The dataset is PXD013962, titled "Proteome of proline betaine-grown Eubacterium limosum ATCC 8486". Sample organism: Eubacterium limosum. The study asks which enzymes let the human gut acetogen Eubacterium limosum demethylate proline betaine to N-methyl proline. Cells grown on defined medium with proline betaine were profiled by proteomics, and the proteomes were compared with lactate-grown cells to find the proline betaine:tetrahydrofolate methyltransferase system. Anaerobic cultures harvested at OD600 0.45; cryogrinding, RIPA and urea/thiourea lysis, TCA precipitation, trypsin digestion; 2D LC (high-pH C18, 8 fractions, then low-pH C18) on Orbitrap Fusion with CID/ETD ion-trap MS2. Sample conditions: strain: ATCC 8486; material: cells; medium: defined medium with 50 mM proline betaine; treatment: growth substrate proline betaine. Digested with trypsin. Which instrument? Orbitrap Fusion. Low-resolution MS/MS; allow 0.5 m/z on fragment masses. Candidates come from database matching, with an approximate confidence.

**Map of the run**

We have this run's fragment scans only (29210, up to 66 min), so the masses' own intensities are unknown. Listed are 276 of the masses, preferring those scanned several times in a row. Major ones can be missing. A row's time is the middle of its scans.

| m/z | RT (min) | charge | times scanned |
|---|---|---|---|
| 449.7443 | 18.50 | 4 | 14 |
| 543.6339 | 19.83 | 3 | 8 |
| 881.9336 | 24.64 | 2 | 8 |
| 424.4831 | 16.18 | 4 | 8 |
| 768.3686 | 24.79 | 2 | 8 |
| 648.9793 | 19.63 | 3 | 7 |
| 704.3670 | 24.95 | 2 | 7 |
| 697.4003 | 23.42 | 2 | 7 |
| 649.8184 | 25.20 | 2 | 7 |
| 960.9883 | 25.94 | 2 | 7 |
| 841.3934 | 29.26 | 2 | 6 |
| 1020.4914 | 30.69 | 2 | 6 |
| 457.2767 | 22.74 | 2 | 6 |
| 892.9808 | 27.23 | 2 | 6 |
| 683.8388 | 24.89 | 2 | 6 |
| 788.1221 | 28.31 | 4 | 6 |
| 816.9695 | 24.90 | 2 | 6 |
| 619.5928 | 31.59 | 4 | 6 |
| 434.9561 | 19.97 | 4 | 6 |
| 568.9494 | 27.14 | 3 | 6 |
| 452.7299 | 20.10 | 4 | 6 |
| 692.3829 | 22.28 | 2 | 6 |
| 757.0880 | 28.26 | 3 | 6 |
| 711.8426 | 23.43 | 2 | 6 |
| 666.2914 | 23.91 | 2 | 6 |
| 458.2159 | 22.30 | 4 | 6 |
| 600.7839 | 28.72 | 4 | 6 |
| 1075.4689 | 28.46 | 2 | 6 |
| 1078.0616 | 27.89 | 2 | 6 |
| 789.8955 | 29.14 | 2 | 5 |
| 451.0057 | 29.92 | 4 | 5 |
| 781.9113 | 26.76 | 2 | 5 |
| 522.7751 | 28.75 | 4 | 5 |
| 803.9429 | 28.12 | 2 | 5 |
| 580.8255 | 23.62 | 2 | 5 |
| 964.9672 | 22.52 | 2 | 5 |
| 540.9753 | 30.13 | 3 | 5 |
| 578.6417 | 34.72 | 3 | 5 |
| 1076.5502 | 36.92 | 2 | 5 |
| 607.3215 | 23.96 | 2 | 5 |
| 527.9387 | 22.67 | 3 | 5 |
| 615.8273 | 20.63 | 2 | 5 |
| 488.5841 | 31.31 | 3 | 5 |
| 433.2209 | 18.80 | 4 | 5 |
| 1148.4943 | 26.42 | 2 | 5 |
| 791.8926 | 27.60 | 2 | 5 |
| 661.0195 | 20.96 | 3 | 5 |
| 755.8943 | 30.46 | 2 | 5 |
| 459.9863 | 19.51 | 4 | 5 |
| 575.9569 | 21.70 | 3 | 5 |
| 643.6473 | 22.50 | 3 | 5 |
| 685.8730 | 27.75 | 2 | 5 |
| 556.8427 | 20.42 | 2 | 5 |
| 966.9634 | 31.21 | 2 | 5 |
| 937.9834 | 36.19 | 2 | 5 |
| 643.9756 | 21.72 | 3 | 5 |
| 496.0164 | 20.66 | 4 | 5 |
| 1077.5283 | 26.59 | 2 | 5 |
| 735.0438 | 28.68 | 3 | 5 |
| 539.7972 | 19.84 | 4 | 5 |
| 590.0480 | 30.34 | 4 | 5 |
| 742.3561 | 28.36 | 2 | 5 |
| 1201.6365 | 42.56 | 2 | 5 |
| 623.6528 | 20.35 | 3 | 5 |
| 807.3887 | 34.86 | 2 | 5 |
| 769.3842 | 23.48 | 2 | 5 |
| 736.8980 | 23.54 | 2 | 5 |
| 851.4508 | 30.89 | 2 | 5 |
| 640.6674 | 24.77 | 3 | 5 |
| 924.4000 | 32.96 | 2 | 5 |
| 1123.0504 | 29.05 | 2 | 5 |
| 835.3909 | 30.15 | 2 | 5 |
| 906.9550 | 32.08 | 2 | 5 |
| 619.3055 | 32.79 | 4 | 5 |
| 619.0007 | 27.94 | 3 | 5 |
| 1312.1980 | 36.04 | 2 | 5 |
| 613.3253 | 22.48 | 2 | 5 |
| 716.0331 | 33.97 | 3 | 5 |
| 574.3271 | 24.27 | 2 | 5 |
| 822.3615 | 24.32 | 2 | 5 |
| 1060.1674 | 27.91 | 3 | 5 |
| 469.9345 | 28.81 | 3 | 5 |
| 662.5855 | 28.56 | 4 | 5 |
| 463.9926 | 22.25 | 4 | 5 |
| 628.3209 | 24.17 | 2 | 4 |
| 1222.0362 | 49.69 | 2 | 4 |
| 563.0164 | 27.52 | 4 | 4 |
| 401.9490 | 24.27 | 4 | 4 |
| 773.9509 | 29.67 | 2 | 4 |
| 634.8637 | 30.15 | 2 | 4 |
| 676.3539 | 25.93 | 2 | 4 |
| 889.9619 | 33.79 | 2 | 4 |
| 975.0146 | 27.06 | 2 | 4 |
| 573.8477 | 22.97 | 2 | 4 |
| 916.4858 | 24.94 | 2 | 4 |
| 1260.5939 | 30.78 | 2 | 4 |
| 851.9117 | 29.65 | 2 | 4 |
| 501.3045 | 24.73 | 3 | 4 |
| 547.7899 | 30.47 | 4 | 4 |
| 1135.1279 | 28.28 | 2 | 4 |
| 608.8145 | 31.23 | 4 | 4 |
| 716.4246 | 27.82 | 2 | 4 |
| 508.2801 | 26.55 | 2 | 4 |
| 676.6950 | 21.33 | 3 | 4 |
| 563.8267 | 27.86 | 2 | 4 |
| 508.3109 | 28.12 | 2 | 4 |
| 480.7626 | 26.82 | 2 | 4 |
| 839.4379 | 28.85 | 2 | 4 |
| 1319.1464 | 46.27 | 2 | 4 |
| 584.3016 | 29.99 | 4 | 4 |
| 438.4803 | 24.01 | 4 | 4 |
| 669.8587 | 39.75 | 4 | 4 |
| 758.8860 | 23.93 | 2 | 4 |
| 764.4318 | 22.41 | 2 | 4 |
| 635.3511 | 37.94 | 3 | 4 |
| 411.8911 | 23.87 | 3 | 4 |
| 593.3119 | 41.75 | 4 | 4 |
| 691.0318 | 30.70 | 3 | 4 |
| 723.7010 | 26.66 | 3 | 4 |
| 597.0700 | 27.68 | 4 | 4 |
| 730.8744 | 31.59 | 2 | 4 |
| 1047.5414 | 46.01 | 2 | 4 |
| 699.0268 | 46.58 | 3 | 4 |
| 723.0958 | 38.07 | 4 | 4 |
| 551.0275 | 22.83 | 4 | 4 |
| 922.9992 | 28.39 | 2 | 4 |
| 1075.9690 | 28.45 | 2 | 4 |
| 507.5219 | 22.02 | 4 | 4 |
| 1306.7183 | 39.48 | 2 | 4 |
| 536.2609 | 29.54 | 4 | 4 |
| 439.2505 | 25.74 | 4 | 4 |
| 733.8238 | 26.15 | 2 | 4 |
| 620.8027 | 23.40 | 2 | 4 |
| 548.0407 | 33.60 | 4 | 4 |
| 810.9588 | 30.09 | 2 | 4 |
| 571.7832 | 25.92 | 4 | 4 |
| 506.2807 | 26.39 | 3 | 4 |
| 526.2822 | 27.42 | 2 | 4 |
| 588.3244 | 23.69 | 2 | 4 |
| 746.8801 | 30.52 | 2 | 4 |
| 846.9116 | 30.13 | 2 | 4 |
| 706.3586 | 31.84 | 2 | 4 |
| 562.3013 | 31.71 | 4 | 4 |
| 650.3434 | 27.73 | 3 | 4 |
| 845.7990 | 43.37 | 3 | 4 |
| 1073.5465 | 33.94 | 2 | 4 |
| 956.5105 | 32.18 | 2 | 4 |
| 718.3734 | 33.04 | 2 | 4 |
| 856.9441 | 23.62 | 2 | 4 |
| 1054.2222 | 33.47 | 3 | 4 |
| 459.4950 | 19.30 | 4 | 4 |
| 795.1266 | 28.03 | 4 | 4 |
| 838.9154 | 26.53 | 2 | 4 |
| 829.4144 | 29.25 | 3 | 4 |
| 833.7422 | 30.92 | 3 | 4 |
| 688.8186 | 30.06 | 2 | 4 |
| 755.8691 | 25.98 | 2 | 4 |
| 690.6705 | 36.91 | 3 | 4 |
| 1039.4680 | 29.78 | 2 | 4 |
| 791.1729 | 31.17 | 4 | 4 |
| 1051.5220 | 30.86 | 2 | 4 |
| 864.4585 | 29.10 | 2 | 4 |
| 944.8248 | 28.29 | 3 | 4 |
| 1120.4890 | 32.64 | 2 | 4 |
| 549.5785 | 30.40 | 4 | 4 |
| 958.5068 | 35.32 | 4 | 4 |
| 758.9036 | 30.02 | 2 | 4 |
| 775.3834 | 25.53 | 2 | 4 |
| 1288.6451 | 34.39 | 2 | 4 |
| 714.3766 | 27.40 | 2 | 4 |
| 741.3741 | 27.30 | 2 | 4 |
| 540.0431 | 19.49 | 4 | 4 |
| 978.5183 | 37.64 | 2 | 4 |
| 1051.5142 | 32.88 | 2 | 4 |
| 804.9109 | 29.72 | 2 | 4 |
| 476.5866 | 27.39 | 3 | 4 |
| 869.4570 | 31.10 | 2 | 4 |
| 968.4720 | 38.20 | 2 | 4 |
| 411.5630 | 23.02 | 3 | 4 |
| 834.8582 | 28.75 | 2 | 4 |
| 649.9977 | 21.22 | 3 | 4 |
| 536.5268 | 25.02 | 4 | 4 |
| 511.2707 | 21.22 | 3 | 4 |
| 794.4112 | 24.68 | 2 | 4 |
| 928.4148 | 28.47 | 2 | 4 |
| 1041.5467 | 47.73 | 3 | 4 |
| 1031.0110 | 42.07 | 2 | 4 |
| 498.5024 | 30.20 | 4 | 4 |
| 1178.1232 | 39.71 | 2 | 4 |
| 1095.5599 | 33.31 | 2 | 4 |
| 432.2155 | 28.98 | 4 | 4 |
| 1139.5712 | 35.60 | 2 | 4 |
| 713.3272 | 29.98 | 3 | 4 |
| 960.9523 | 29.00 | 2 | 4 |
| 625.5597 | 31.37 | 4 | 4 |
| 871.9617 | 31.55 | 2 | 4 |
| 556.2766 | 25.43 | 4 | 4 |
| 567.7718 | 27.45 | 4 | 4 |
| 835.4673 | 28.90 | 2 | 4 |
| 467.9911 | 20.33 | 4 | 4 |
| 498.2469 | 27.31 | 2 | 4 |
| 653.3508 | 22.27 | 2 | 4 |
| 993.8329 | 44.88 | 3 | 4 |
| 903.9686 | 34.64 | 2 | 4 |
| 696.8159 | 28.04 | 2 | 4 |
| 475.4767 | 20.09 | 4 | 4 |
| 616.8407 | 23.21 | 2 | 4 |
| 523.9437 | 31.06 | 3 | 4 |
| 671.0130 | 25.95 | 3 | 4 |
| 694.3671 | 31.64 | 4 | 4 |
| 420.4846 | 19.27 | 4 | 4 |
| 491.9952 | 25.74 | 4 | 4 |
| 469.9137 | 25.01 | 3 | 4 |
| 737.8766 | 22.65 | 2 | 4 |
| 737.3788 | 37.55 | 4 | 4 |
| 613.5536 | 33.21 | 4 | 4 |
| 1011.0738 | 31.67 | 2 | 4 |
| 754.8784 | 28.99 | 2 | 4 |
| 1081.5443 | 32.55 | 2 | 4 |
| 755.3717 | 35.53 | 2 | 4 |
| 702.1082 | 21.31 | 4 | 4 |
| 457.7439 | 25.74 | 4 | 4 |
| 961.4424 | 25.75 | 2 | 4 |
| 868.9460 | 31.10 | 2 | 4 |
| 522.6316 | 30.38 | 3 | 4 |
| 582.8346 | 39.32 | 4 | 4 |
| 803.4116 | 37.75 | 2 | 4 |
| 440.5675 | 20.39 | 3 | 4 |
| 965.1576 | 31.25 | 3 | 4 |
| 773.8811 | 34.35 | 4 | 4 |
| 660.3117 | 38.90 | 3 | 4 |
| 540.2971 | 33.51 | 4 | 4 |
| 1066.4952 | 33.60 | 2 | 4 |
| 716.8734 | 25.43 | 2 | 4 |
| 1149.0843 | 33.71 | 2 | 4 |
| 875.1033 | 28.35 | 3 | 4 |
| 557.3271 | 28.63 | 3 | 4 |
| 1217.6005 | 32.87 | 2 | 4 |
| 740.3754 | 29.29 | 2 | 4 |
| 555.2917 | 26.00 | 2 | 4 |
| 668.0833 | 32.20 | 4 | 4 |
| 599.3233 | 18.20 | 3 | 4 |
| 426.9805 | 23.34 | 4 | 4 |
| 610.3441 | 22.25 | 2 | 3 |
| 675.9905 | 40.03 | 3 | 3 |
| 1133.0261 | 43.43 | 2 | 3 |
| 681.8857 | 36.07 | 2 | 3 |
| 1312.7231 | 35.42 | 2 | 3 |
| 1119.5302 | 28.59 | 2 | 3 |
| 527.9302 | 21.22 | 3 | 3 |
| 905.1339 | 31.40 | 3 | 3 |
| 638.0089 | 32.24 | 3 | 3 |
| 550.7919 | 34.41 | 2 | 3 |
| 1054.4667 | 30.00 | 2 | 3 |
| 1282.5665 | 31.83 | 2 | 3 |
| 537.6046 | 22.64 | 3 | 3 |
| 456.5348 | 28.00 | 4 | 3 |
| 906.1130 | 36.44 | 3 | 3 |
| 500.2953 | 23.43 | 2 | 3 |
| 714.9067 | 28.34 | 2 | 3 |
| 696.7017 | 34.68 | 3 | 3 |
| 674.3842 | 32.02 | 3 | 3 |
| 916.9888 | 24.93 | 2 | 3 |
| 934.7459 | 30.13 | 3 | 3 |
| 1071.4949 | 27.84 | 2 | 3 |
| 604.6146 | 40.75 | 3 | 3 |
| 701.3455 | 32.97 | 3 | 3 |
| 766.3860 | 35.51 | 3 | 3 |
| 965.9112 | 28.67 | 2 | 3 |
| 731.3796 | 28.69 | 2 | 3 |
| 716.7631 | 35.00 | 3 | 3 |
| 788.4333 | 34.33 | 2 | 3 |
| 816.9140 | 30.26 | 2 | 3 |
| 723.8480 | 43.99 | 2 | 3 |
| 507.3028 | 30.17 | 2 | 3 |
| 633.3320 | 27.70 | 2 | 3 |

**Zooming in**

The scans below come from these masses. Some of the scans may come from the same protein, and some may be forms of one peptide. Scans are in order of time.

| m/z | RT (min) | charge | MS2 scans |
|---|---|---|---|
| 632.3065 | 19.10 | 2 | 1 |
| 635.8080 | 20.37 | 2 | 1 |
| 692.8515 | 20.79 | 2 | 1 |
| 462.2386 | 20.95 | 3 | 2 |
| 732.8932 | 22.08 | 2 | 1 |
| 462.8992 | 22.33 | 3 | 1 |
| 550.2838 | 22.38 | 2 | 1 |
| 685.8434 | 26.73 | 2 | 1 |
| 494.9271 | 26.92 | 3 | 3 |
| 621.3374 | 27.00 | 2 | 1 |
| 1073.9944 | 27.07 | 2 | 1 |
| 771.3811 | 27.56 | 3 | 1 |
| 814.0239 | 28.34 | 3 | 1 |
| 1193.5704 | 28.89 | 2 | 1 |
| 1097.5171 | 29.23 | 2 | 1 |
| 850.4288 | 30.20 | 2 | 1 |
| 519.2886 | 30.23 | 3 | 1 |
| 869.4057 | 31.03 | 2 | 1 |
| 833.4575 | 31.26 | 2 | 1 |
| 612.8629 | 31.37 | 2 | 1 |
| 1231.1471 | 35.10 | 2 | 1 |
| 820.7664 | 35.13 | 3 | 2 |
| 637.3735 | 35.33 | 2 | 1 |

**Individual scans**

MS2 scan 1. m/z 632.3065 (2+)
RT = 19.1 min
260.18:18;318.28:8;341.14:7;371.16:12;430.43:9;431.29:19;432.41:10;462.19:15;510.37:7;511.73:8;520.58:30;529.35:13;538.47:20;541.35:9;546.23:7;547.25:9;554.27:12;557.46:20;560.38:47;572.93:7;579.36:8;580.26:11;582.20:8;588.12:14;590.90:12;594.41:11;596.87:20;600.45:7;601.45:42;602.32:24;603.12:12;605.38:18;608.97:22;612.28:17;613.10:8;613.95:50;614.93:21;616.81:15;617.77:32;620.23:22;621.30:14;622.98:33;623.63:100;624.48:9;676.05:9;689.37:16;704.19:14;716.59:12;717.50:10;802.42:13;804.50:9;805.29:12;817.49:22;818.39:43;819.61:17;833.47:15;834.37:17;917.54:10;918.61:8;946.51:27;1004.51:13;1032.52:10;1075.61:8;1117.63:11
First choice: none found

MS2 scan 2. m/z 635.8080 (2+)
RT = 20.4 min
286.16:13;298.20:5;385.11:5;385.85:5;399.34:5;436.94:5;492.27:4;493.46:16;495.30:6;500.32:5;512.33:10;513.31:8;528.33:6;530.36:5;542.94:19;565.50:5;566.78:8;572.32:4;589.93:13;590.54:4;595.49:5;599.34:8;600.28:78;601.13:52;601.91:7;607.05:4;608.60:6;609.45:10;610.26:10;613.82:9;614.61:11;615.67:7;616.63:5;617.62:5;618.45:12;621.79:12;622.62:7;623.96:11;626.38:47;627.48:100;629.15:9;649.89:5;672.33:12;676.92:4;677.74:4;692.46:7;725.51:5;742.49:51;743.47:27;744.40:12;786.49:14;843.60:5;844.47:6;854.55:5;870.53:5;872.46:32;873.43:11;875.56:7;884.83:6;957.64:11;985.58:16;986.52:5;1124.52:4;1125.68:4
First choice: GEVIEAC(cam)DHLK
Posterior probability: 99%
Source protein: Hydroxyacid dehydrogenase (B2M23_02585, A0AAC9W1Y3)
Fragment ions: y4 at 512.33, y5 +C(cam) at 672.33, y7 +EA at 872.46, y7(2+) at 436.94, y8 +I at 985.58, y8(2+) at 493.46, y9(2+) +V at 542.94, b3 +GEV at 286.16, b4 +I at 399.34, b5 +E at 528.33, b6 +A at 599.34, b10 at 1124.52, y4-17 at 495.30, a5 at 500.32, parent-18(2+) at 626.38, y7 13C at 873.43, y8 13C at 986.52

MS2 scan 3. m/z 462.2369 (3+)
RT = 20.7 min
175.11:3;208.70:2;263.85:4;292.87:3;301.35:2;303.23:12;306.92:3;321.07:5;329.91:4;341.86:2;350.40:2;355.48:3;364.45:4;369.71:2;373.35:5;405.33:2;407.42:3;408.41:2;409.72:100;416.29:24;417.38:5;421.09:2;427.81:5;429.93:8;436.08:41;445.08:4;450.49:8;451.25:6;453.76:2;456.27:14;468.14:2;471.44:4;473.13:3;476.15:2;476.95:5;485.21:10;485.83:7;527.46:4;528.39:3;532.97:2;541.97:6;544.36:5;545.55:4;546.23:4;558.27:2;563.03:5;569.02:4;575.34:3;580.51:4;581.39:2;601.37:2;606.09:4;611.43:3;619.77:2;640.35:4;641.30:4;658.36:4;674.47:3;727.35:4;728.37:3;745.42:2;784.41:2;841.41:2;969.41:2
First choice: YPHELSGGQLQR
Posterior probability: 99%
Source protein: ABC transporter ATP-binding protein (B2M23_19505, A0AAC9QXV9)
Fragment ions: y1 +R at 175.11, y2 +Q at 303.23, y3 +L at 416.29, y4 +Q at 544.36, y5 +G at 601.37, y6 +G at 658.36, y6(2+) at 329.91, y7 +S at 745.42, y7(2+) at 373.35, y8(2+) +L at 429.93, y10(2+) +HE at 563.03, y11(2+) +P at 611.43, b5 at 640.35, b6 +S at 727.35, b7 +G at 784.41, b8 +G at 841.41, b9 +Q at 969.41, b9(2+) at 485.21, parent-18(3+) at 456.27, y3 13C at 417.38

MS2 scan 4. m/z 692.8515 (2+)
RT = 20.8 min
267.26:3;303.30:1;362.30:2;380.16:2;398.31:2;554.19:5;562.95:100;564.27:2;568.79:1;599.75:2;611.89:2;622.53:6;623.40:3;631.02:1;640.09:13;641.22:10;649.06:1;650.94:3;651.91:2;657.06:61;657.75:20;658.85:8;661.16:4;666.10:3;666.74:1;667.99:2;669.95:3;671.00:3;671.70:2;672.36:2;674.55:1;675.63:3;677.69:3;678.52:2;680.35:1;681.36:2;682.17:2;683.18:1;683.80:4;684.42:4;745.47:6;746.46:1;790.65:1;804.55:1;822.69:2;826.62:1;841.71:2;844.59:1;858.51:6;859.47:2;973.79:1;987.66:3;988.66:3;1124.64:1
Same neutral mass as scan 3, at another charge and at about the same time. The peaks in common include scan 3's b5, y7 and y10(2+).
First choice: YPHELSGGQLQR
Posterior probability: 99%
Source protein: ABC transporter ATP-binding protein (B2M23_19505, A0AAC9QXV9)
Fragment ions: y7 at 745.47, y8 +L at 858.51, y9 +E at 987.66, y10(2+) +H at 562.95, b5 at 640.09, b5-18 at 622.53, y7 13C at 746.46, y8 13C at 859.47

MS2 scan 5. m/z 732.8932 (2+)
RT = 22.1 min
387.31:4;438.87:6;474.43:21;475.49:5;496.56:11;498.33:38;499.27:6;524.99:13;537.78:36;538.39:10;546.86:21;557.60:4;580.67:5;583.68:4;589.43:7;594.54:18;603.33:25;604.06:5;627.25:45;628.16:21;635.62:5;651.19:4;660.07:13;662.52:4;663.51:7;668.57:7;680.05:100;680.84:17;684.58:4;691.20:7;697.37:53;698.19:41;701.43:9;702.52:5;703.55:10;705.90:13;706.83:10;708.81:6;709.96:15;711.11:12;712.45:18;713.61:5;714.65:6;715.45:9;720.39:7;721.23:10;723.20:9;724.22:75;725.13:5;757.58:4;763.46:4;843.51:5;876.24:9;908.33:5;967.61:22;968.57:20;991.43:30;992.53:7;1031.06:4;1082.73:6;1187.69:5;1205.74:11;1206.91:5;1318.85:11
First choice: RPEDHQIDTLLK
Posterior probability: 99%
Source protein: ABC transporter ATP-binding protein (B2M23_19505, A0AAC9QXV9)
Fragment ions: y4 at 474.43, y5 +D at 589.43, y8 +HQI at 967.61, y9 +D at 1082.73, b4 at 498.33, b6 +HQ at 763.46, b8 +ID at 991.43, b8(2+) at 496.56, b9(2+) +T at 546.86, b10 +L at 1205.74, b11 +L at 1318.85, b11(2+) at 660.07, y6-18 at 684.58, b10-18 at 1187.69, parent-18(2+) at 724.22, y4 13C at 475.49, b4 13C at 499.27, b8 13C at 992.53, b10 13C at 1206.91

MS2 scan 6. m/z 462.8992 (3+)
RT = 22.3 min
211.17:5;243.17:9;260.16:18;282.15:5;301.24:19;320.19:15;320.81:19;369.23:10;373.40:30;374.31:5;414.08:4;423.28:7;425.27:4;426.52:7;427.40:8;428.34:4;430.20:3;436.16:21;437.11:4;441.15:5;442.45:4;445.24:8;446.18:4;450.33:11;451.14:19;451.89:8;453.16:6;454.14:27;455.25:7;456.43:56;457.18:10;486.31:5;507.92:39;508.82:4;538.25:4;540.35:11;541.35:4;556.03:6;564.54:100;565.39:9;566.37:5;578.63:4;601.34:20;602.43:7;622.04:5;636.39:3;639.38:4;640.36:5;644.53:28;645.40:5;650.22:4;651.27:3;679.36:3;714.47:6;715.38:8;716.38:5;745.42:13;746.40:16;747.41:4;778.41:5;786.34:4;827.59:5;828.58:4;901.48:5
First choice: VC(cam)IIGQDPYHGK
Posterior probability: 99%
Source protein: Uracil-DNA glycosylase (ung, A0AAC9QT30)
Fragment ions: y5 at 601.34, y8 +GQD at 901.48, y8(2+) at 451.14, y9(2+) +I at 507.92, y10(2+) +I at 564.54, y11(2+) +C(cam) at 644.53, b2 +VC(cam) at 260.16, b3 +I at 373.40, b7 at 786.34, y5(2+) or y8(3+) at 301.24, parent-18(3+) at 457.18, b3 13C at 374.31, y5 13C at 602.43

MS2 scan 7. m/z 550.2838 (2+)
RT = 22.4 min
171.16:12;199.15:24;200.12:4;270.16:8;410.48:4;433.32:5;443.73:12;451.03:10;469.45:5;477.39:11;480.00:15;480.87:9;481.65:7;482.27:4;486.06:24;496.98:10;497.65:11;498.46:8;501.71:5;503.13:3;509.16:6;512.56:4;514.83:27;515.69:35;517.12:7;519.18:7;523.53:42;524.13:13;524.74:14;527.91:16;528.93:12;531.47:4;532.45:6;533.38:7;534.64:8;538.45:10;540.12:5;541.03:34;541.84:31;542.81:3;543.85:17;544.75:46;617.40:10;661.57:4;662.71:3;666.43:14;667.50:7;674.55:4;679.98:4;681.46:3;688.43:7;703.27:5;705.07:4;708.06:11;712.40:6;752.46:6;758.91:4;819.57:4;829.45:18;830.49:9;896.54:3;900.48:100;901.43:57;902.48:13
First choice: no reliable match

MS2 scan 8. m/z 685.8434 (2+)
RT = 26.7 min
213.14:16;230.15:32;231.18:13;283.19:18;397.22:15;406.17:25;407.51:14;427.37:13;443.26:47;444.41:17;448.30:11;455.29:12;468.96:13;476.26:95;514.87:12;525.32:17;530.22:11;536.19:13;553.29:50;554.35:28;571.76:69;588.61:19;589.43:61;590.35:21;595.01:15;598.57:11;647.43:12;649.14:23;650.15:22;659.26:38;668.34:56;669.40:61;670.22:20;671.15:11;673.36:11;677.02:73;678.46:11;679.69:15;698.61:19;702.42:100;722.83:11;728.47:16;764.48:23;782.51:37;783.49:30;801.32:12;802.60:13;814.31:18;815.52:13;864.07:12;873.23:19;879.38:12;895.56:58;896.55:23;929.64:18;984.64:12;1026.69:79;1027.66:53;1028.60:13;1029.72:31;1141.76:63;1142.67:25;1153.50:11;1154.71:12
First choice: NDDPQVLIEEAK
Posterior probability: 99%
Source protein: Hydroxyacid dehydrogenase (B2M23_02585, A0AAC9W1Y3)
Fragment ions: y4 at 476.26, y5 +I at 589.43, y6 +L at 702.42, y8 +QV at 929.64, y9 +P at 1026.69, y10 +D at 1141.76, y10(2+) at 571.76, b2 +ND at 230.15, b6 at 669.40, b7 +L at 782.51, b8 +I at 895.56, b10 +EE at 1153.50, b2-17 at 213.14, b5-17 at 553.29, b7-18 at 764.48, parent-18(2+) at 677.02, y5 13C at 590.35, b6 13C at 670.22, b8 13C at 896.55, y9 13C at 1027.66, y10 13C at 1142.67

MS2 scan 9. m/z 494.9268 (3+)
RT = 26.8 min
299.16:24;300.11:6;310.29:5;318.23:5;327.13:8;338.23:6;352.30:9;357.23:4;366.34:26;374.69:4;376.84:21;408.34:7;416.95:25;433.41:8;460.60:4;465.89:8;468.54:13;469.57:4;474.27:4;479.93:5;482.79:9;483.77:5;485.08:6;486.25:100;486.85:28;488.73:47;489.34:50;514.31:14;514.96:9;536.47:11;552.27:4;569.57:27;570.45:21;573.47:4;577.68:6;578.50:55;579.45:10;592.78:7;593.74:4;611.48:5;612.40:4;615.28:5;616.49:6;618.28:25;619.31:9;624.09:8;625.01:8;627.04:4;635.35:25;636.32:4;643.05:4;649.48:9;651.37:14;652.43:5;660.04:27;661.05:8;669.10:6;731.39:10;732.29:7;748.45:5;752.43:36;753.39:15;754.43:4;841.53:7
First choice: NKPDYITYMPLK
Posterior probability: 99%
Source protein: Hydroxyacid dehydrogenase (B2M23_02585, A0AAC9W1Y3)
Fragment ions: y3 +PLK at 357.23, y5 +YM at 651.37, y6 +T at 752.43, y6(2+) at 376.84, y7(2+) +I at 433.41, y8(2+) +Y at 514.96, b5 at 618.28, b6 +I at 731.39, b6(2+) at 366.34, b7(2+) +T at 416.95, b11-18(2+) at 660.04, b5 13C at 619.31, y5 13C at 652.43, y6 13C at 753.39

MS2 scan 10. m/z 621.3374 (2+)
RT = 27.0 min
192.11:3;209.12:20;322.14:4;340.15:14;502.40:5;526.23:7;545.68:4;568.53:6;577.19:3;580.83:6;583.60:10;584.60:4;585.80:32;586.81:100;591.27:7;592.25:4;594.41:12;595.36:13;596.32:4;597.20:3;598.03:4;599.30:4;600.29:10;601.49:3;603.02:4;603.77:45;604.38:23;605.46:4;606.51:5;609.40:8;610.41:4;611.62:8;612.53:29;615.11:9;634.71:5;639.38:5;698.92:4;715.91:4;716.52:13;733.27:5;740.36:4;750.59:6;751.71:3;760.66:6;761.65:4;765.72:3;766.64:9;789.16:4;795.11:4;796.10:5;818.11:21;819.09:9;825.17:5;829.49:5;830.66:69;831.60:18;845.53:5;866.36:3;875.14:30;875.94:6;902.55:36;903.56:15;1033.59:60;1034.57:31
First choice: AHMGELTTLLR
Posterior probability: 99%
Source protein: Demethoxyubiquinone hydroxylase family protein (B2M23_04900, A0A0U2MCG8)
Fragment ions: y4 at 502.40, y6 +LT at 716.52, y7 +E at 845.53, y8 +G at 902.55, y9 +M at 1033.59, y10(2+) +H at 585.80, b2 +AH at 209.12, b3 +M at 340.15, b5 +GE at 526.23, b6 +L at 639.38, b7 +T at 740.36, b3-18 at 322.14, parent-18(2+) at 612.53, y8 13C at 903.56, y9 13C at 1034.57

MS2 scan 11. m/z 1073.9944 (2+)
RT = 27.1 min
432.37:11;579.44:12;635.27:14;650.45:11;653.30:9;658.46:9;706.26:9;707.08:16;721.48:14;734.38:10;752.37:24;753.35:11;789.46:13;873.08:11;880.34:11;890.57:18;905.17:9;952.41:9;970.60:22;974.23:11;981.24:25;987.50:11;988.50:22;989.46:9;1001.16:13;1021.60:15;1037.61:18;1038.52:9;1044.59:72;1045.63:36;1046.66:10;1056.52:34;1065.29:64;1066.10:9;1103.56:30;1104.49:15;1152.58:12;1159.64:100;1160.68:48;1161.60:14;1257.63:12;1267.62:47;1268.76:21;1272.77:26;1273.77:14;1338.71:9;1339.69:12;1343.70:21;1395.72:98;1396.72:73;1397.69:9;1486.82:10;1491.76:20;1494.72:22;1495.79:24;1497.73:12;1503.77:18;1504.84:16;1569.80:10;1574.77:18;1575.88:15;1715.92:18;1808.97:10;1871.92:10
First choice: unknown

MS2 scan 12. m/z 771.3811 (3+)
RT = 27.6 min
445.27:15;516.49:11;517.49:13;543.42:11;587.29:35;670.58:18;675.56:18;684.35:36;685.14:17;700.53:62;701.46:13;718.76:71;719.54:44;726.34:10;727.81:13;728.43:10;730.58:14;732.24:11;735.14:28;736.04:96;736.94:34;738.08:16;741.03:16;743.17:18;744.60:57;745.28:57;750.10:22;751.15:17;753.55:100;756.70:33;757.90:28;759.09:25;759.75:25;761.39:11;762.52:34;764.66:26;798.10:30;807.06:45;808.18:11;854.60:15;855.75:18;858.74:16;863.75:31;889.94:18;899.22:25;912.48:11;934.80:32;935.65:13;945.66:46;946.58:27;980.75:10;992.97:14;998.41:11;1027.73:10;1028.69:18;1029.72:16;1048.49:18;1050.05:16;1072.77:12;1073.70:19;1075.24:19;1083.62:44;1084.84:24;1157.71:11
First choice: VDNPNTHGTGC(cam)TLSSAIAANLAK
Posterior probability: 90%
Source protein: Hydroxymethylpyrimidine/phosphomethylpyrimidine kinase (B2M23_09900, A0AAC9W396)
Fragment ions: y4 at 445.27, y5 +A at 516.49, y6 +A at 587.29, y7 +I at 700.53, y9 +SA at 858.74, y10 +S at 945.66, b13(2+) at 684.35, b14(2+) +S at 727.81, b16(2+) +SA at 807.06, b17(2+) +I at 863.75, b18(2+) +A at 899.22, b19(2+) +A at 934.80, b22(2+) +NLA at 1083.62, y8-18 at 753.55, b7-17 at 761.39, b13-18(2+) at 675.56, b16-18(2+) at 798.10, y7 13C at 701.46, y10 13C at 946.58

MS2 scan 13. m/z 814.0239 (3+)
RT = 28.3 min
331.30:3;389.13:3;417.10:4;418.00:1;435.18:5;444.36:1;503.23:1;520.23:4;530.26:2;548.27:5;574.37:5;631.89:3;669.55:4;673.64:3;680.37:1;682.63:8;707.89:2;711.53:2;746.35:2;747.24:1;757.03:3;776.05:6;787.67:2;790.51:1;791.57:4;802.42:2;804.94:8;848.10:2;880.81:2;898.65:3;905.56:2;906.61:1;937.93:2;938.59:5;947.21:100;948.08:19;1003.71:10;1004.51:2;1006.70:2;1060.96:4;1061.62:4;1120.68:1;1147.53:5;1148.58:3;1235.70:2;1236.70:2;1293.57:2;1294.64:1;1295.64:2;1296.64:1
First choice: none found

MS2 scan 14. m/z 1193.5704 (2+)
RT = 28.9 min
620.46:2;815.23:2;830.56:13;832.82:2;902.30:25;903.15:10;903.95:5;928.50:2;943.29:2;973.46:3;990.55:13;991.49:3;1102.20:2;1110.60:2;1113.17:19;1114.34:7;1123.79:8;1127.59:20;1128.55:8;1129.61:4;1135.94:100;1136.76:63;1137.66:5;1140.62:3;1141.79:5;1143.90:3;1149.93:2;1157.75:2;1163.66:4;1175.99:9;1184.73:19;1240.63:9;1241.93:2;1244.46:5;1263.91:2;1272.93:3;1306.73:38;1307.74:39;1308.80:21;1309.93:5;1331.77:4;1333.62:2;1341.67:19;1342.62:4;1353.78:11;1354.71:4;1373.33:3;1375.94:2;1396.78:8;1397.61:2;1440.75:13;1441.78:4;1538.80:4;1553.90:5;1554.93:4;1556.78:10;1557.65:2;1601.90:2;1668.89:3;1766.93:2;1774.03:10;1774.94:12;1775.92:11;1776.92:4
First choice: EMLEQSDIVTLHC(cam)PLTEQSR
Posterior probability: 75%
Not ruled out: EM(ox)LEQADIVTLHC(cam)PLTEQSR (15%)
More than one sequence is compatible with the scan.
Fragment ions (top candidate): y5 at 620.46, y7 +PL at 830.56, y8 +C(cam) at 990.55, y9 +H at 1127.59, y10 +L at 1240.63, y11 +T at 1341.67, y12 +V at 1440.75, y13 +I at 1553.90, y14 +D at 1668.89, b12 at 1396.78, b13 +C(cam) at 1556.78, b15 +PL at 1766.93, y8-17 at 973.46, y9-17 at 1110.60, b8-18 at 928.50, b13-18 at 1538.80, parent-18(2+) at 1184.73, y8 13C at 991.49, y11 13C at 1342.62, b12 13C at 1397.61, y12 13C at 1441.78, y13 13C at 1554.93, b13 13C at 1557.65

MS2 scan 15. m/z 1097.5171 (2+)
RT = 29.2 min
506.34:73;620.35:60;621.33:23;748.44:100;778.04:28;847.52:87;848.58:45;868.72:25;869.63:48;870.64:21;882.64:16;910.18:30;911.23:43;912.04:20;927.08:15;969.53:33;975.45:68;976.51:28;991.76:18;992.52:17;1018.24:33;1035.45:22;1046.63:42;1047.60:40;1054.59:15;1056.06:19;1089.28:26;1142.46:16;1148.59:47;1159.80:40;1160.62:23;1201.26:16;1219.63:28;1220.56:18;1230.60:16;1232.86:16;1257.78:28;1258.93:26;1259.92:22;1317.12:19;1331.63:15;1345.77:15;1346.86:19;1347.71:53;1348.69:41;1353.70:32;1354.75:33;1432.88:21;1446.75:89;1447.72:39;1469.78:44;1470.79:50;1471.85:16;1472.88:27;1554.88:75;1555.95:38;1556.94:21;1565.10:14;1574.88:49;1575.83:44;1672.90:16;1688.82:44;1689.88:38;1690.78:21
First choice: IVEEC(cam)MSGELAQVQNPYAR
Posterior probability: 99%
Source protein: ABC transporter ATP-binding protein (B2M23_19505, A0AAC9QXV9)
Fragment ions: y4 at 506.34, y5 +N at 620.35, y6 +Q at 748.44, y7 +V at 847.52, y8 +Q at 975.45, y9 +A at 1046.63, y10 +L at 1159.80, y12 +GE at 1345.77, y13 +S at 1432.88, y16(2+) +EC(cam)M at 927.08, y17(2+) +E at 991.76, b9 at 1035.45, b10 +L at 1148.59, b11 +A at 1219.63, b12 +Q at 1347.71, b13 +V at 1446.75, b14 +Q at 1574.88, b15 +N at 1688.82, y5 13C at 621.33, y7 13C at 848.58, y8 13C at 976.51, y10 13C at 1160.62, b11 13C at 1220.56, b12 13C at 1348.69, b13 13C at 1447.72, b14 13C at 1575.83, b15 13C at 1689.88

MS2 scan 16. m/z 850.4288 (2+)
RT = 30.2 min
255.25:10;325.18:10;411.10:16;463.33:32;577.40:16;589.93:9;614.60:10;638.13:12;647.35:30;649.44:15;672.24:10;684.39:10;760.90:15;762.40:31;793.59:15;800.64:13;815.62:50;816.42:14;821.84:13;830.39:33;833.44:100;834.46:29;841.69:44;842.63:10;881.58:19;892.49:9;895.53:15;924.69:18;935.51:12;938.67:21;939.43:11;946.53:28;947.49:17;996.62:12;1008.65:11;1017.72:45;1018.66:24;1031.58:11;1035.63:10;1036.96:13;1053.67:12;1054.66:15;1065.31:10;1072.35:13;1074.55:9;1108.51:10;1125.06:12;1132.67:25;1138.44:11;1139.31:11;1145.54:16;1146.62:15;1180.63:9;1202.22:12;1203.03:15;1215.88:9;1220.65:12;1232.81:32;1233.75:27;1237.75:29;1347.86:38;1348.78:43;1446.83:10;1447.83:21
First choice: GPVVDSQALADALNSDK
Posterior probability: 99%
Source protein: Hydroxyacid dehydrogenase (B2M23_02585, A0AAC9W1Y3)
Fragment ions: y4 at 463.33, y6 +AL at 647.35, y7 +D at 762.40, y8 +A at 833.44, y9 +L at 946.53, y10 +A at 1017.72, y11 +Q at 1145.54, y12 +S at 1232.81, y13 +D at 1347.86, y14 +V at 1446.83, b10 at 938.67, b11 +D at 1053.67, b13 +AL at 1237.75, b11-18 at 1035.63, b13-17 at 1220.65, a4 at 325.18, parent-18(2+) at 841.69, y8 13C at 834.46, y9 13C at 947.49, y10 13C at 1018.66, y11 13C at 1146.62, y12 13C at 1233.75

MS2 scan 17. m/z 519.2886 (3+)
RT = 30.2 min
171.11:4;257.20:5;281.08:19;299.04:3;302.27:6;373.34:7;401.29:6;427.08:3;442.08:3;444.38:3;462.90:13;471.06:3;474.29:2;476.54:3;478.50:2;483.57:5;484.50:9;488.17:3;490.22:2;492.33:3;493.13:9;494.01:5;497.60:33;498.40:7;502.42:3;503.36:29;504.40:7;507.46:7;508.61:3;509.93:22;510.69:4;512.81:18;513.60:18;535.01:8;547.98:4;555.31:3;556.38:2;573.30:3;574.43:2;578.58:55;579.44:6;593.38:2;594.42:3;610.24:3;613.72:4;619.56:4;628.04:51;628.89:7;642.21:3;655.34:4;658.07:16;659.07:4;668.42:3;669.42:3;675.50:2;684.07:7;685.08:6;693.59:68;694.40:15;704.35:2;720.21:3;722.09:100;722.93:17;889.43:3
First choice: IGMVSSEAIIHAISK
Posterior probability: 99%
Source protein: Hydroxymethylpyrimidine/phosphomethylpyrimidine kinase (B2M23_09900, A0AAC9W396)
Fragment ions: y5 at 555.31, y6 +I at 668.42, y11(2+) at 578.58, y12(2+) +V at 628.04, y13(2+) +M at 693.59, y13(3+) at 462.90, y14(2+) +G at 722.09, b2 +IG at 171.11, b3 +M at 302.27, b5 +VS at 488.17, b7 +SE at 704.35

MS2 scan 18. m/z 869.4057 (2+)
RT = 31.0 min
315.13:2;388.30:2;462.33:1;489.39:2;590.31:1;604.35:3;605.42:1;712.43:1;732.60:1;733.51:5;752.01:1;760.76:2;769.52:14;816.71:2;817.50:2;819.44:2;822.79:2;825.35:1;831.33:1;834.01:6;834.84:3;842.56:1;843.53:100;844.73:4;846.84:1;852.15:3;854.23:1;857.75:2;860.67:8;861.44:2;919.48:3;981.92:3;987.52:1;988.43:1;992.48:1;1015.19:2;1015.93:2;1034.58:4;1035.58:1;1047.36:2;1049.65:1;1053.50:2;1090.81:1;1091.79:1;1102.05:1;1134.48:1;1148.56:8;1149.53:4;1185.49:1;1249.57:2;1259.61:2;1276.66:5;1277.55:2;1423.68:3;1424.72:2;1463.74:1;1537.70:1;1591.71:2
First choice: SINFQNDWEDTLQK
Posterior probability: 99%
Source protein: Uracil-DNA glycosylase (ung, A0AAC9QT30)
Fragment ions: y3 +LQK at 388.30, y4 +T at 489.39, y5 +D at 604.35, y6 +E at 733.51, y7 +W at 919.48, y8 +D at 1034.58, y9 +N at 1148.56, y10 +Q at 1276.66, y11 +F at 1423.68, y12(2+) +N at 769.52, b7 at 819.44, b9 +WE at 1134.48, b10 +D at 1249.57, b13 +TLQ at 1591.71, parent-18(2+) at 860.67, y5 13C at 605.42, y8 13C at 1035.58, y9 13C at 1149.53, y10 13C at 1277.55, y11 13C at 1424.72

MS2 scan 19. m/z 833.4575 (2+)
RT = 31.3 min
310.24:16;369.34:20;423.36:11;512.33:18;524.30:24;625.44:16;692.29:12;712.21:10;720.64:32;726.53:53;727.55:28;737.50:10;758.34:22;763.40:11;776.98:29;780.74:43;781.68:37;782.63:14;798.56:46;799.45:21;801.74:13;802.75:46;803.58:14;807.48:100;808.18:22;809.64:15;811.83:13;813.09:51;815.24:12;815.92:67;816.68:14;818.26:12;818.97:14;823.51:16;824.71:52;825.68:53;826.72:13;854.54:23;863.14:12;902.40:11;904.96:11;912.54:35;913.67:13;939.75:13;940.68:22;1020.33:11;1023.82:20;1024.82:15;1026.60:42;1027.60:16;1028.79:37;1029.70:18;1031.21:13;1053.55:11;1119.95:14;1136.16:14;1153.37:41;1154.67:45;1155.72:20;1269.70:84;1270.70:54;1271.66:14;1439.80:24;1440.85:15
First choice: LLGIDQNSVTTTLYK
Posterior probability: 99%
Source protein: TetR family transcriptional regulator (B2M23_01870, A0AAC9QRK4)
Fragment ions: y2 +YK at 310.24, y3 +L at 423.36, y4 +T at 524.30, y5 +T at 625.44, y6 +T at 726.53, y7 +V at 825.68, y8 +S at 912.54, y9 +N at 1026.60, y10 +Q at 1154.67, y11 +D at 1269.70, y13 +GI at 1439.80, y13(2+) at 720.64, y14(2+) +L at 776.98, b5 at 512.33, b9 at 940.68, b7-17 at 737.50, b8-18 at 823.51, a4 at 369.34, parent-18(2+) at 824.71, y6 13C at 727.55, y7 13C at 826.72, y8 13C at 913.67, y9 13C at 1027.60, y10 13C at 1155.72, y11 13C at 1270.70, y13 13C at 1440.85

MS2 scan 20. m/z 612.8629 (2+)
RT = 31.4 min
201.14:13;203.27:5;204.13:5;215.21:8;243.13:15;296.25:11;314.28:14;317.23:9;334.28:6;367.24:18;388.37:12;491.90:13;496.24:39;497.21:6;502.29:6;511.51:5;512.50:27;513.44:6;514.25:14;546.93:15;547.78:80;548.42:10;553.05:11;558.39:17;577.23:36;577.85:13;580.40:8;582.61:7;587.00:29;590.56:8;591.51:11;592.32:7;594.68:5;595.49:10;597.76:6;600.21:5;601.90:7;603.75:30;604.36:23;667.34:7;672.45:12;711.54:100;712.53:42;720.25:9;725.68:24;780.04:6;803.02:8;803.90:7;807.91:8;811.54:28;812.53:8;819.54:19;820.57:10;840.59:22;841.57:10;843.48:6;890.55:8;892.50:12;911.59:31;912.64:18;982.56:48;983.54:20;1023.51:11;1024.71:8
First choice: EAIAEPLLALGK
Posterior probability: 99%
Source protein: ABC transporter ATP-binding protein (B2M23_19505, A0AAC9QXV9)
Fragment ions: y3 +LGK at 317.23, y4 +A at 388.37, y7 +PLL at 711.54, y8 +E at 840.59, y9 +A at 911.59, y10 +I at 1024.71, y11(2+) +A at 548.42, b2 +EA at 201.14, b3 +I at 314.28, b5 +AE at 514.25, b3-18 at 296.25, b4-18 at 367.24, b5-18 at 496.24, b8-18 at 819.54, b9-18 at 890.55, parent-18(2+) at 603.75, b5-18 13C at 497.21, y7 13C at 712.53, b8-18 13C at 820.57, y8 13C at 841.57, y9 13C at 912.64

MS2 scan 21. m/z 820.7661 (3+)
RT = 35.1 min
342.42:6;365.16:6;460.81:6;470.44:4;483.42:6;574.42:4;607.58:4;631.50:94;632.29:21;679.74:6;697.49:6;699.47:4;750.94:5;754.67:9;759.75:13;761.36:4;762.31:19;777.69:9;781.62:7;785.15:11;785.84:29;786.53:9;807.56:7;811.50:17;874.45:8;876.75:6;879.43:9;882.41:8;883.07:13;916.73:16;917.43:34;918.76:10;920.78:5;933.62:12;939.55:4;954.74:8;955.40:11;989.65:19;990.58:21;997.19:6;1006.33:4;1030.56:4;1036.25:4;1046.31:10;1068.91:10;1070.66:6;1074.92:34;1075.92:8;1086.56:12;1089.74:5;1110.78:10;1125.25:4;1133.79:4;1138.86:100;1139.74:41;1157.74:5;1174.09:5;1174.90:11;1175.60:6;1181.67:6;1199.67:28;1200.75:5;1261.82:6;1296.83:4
First choice: IAGAGIDVLEMEPPFPSEHPLLK
Posterior probability: 99%
Source protein: Hydroxyacid dehydrogenase (B2M23_02585, A0AAC9W1Y3)
Fragment ions: y5 at 607.58, y8(2+) +PSE at 460.81, y11 +PPF at 1261.82, y11(2+) at 631.50, y13(2+) +ME at 761.36, y15(2+) +LE at 882.41, y17(2+) +DV at 989.65, y18(2+) +I at 1046.31, y19(2+) +G at 1074.92, y21(2+) +GA at 1138.86, y21(3+) at 759.75, y22(2+) +A at 1174.09, b6 at 483.42, b10 at 939.55, b11 +M at 1070.66, b12 +E at 1199.67, b13 +P at 1296.83, b22(2+) at 1157.74, b12-18 at 1181.67, b12 13C at 1200.75

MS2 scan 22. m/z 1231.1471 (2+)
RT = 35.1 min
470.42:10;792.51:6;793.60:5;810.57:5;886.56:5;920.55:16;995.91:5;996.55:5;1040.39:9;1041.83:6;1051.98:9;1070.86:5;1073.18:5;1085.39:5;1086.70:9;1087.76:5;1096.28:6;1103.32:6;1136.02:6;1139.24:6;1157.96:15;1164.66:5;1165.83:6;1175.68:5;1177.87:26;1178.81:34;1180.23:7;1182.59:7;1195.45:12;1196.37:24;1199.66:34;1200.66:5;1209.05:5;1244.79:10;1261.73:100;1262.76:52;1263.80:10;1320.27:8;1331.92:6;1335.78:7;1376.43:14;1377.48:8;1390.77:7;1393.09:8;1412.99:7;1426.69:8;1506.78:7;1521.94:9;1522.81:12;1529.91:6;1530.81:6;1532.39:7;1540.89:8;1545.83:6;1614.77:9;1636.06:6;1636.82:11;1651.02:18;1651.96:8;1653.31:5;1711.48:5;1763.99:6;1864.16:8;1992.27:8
First choice: IAGAGIDVLEMEPPFPSEHPLLK picked at isotope +1
Posterior probability: 90%
Source protein: Hydroxyacid dehydrogenase (B2M23_02585, A0AAC9W1Y3)
Fragment ions: y4 at 470.42, y8 at 920.55, y10 +PF at 1164.66, y11 +P at 1261.73, y12 +E at 1390.77, y13 +M at 1521.94, y14 +E at 1651.02, y15 +L at 1763.99, b9 at 810.57, b12 +EME at 1199.66, b15 +PPF at 1540.89, b22(2+) at 1157.96, y11-17 at 1244.79, b9-18 at 792.51, b15-18 at 1522.81, b12 13C at 1200.66, y11 13C at 1262.76, y14 13C at 1651.96

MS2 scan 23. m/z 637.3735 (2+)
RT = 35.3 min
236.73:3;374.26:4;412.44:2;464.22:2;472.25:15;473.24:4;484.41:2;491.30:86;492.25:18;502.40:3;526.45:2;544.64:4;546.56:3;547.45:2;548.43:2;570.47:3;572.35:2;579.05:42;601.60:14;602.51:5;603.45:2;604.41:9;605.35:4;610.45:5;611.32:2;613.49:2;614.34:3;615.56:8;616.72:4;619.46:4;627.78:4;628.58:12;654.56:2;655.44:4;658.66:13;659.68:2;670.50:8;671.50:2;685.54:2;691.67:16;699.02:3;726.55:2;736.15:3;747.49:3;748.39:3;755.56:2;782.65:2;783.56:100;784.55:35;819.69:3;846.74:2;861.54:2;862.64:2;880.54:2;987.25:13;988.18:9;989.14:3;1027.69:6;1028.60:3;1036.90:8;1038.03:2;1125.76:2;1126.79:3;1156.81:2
First choice: KLLESVIPFEV
Posterior probability: 99%
Source protein: ABC transporter ATP-binding protein (B2M23_19505, A0AAC9QXV9)
Fragment ions: y4 at 491.30, y5 +I at 604.41, b4 at 484.41, b6 +SV at 670.50, b7 +I at 783.56, b8 +P at 880.54, b9 +F at 1027.69, b10 +E at 1156.81, b10(2+) at 579.05, a7 at 755.56, parent-18(2+) at 628.58, y4 13C at 492.25, y5 13C at 605.35, b6 13C at 671.50, b7 13C at 784.55, b9 13C at 1028.60

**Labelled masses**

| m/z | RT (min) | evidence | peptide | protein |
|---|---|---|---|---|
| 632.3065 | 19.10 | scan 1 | unknown | - |
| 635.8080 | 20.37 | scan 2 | GEVIEAC(cam)DHLK | Hydroxyacid dehydrogenase (A0AAC9W1Y3) |
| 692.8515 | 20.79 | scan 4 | YPHELSGGQLQR | ABC transporter ATP-binding protein (A0AAC9QXV9) |
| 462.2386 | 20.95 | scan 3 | YPHELSGGQLQR | ABC transporter ATP-binding protein (A0AAC9QXV9) |
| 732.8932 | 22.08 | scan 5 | RPEDHQIDTLLK | ABC transporter ATP-binding protein (A0AAC9QXV9) |
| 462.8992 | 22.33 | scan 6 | VC(cam)IIGQDPYHGK | ung |
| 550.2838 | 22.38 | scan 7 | unknown | - |
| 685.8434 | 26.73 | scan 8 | NDDPQVLIEEAK | Hydroxyacid dehydrogenase (A0AAC9W1Y3) |
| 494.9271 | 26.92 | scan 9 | NKPDYITYMPLK | Hydroxyacid dehydrogenase (A0AAC9W1Y3) |
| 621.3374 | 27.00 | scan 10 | AHMGELTTLLR | Demethoxyubiquinone hydroxylase family protein (A0A0U2MCG8) |
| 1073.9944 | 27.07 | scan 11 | unknown | - |
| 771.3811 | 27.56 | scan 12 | VDNPNTHGTGC(cam)TLSSAIAANLAK | Hydroxymethylpyrimidine/phosphomethylpyrimidine kinase (A0AAC9W396) |
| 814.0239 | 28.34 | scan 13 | unknown | - |
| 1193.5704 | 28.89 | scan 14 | EMLEQSDIVTLHC(cam)PLTEQSR (uncertain) | - |
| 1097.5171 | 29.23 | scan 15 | IVEEC(cam)MSGELAQVQNPYAR | ABC transporter ATP-binding protein (A0AAC9QXV9) |
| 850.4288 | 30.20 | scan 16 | GPVVDSQALADALNSDK | Hydroxyacid dehydrogenase (A0AAC9W1Y3) |
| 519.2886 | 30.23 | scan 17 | IGMVSSEAIIHAISK | Hydroxymethylpyrimidine/phosphomethylpyrimidine kinase (A0AAC9W396) |
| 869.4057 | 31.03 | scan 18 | SINFQNDWEDTLQK | ung |
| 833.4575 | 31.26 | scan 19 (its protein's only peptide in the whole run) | LLGIDQNSVTTTLYK | TetR family transcriptional regulator (A0AAC9QRK4) (rests on one peptide) |
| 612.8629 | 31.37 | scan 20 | EAIAEPLLALGK | ABC transporter ATP-binding protein (A0AAC9QXV9) |
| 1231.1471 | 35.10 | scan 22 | IAGAGIDVLEMEPPFPSEHPLLK picked at isotope +1 | Hydroxyacid dehydrogenase (A0AAC9W1Y3) |
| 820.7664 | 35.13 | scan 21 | IAGAGIDVLEMEPPFPSEHPLLK | Hydroxyacid dehydrogenase (A0AAC9W1Y3) |
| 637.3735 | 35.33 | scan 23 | KLLESVIPFEV | ABC transporter ATP-binding protein (A0AAC9QXV9) |

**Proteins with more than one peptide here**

- Scans 2, 8, 9, 16, 21 and 22: 5 peptides of Hydroxyacid dehydrogenase (B2M23_02585, A0AAC9W1Y3). These scans cover residues 36-47, 61-71, 181-192 and 235-274 of its 316 residues.
- Scans 3, 4, 5, 15, 20 and 23: 5 peptides of ABC transporter ATP-binding protein (B2M23_19505, A0AAC9QXV9). These scans cover residues 109-132, 144-155 and 226-255 of its 255 residues.
- Scans 6 and 18: 2 peptides of Uracil-DNA glycosylase (ung, A0AAC9QT30). These scans cover residues 2-15 and 59-70 of its 225 residues.
- Scans 12 and 17: 2 peptides of Hydroxymethylpyrimidine/phosphomethylpyrimidine kinase (B2M23_09900, A0AAC9W396). These scans cover residues 76-90 and 199-221 of its 261 residues.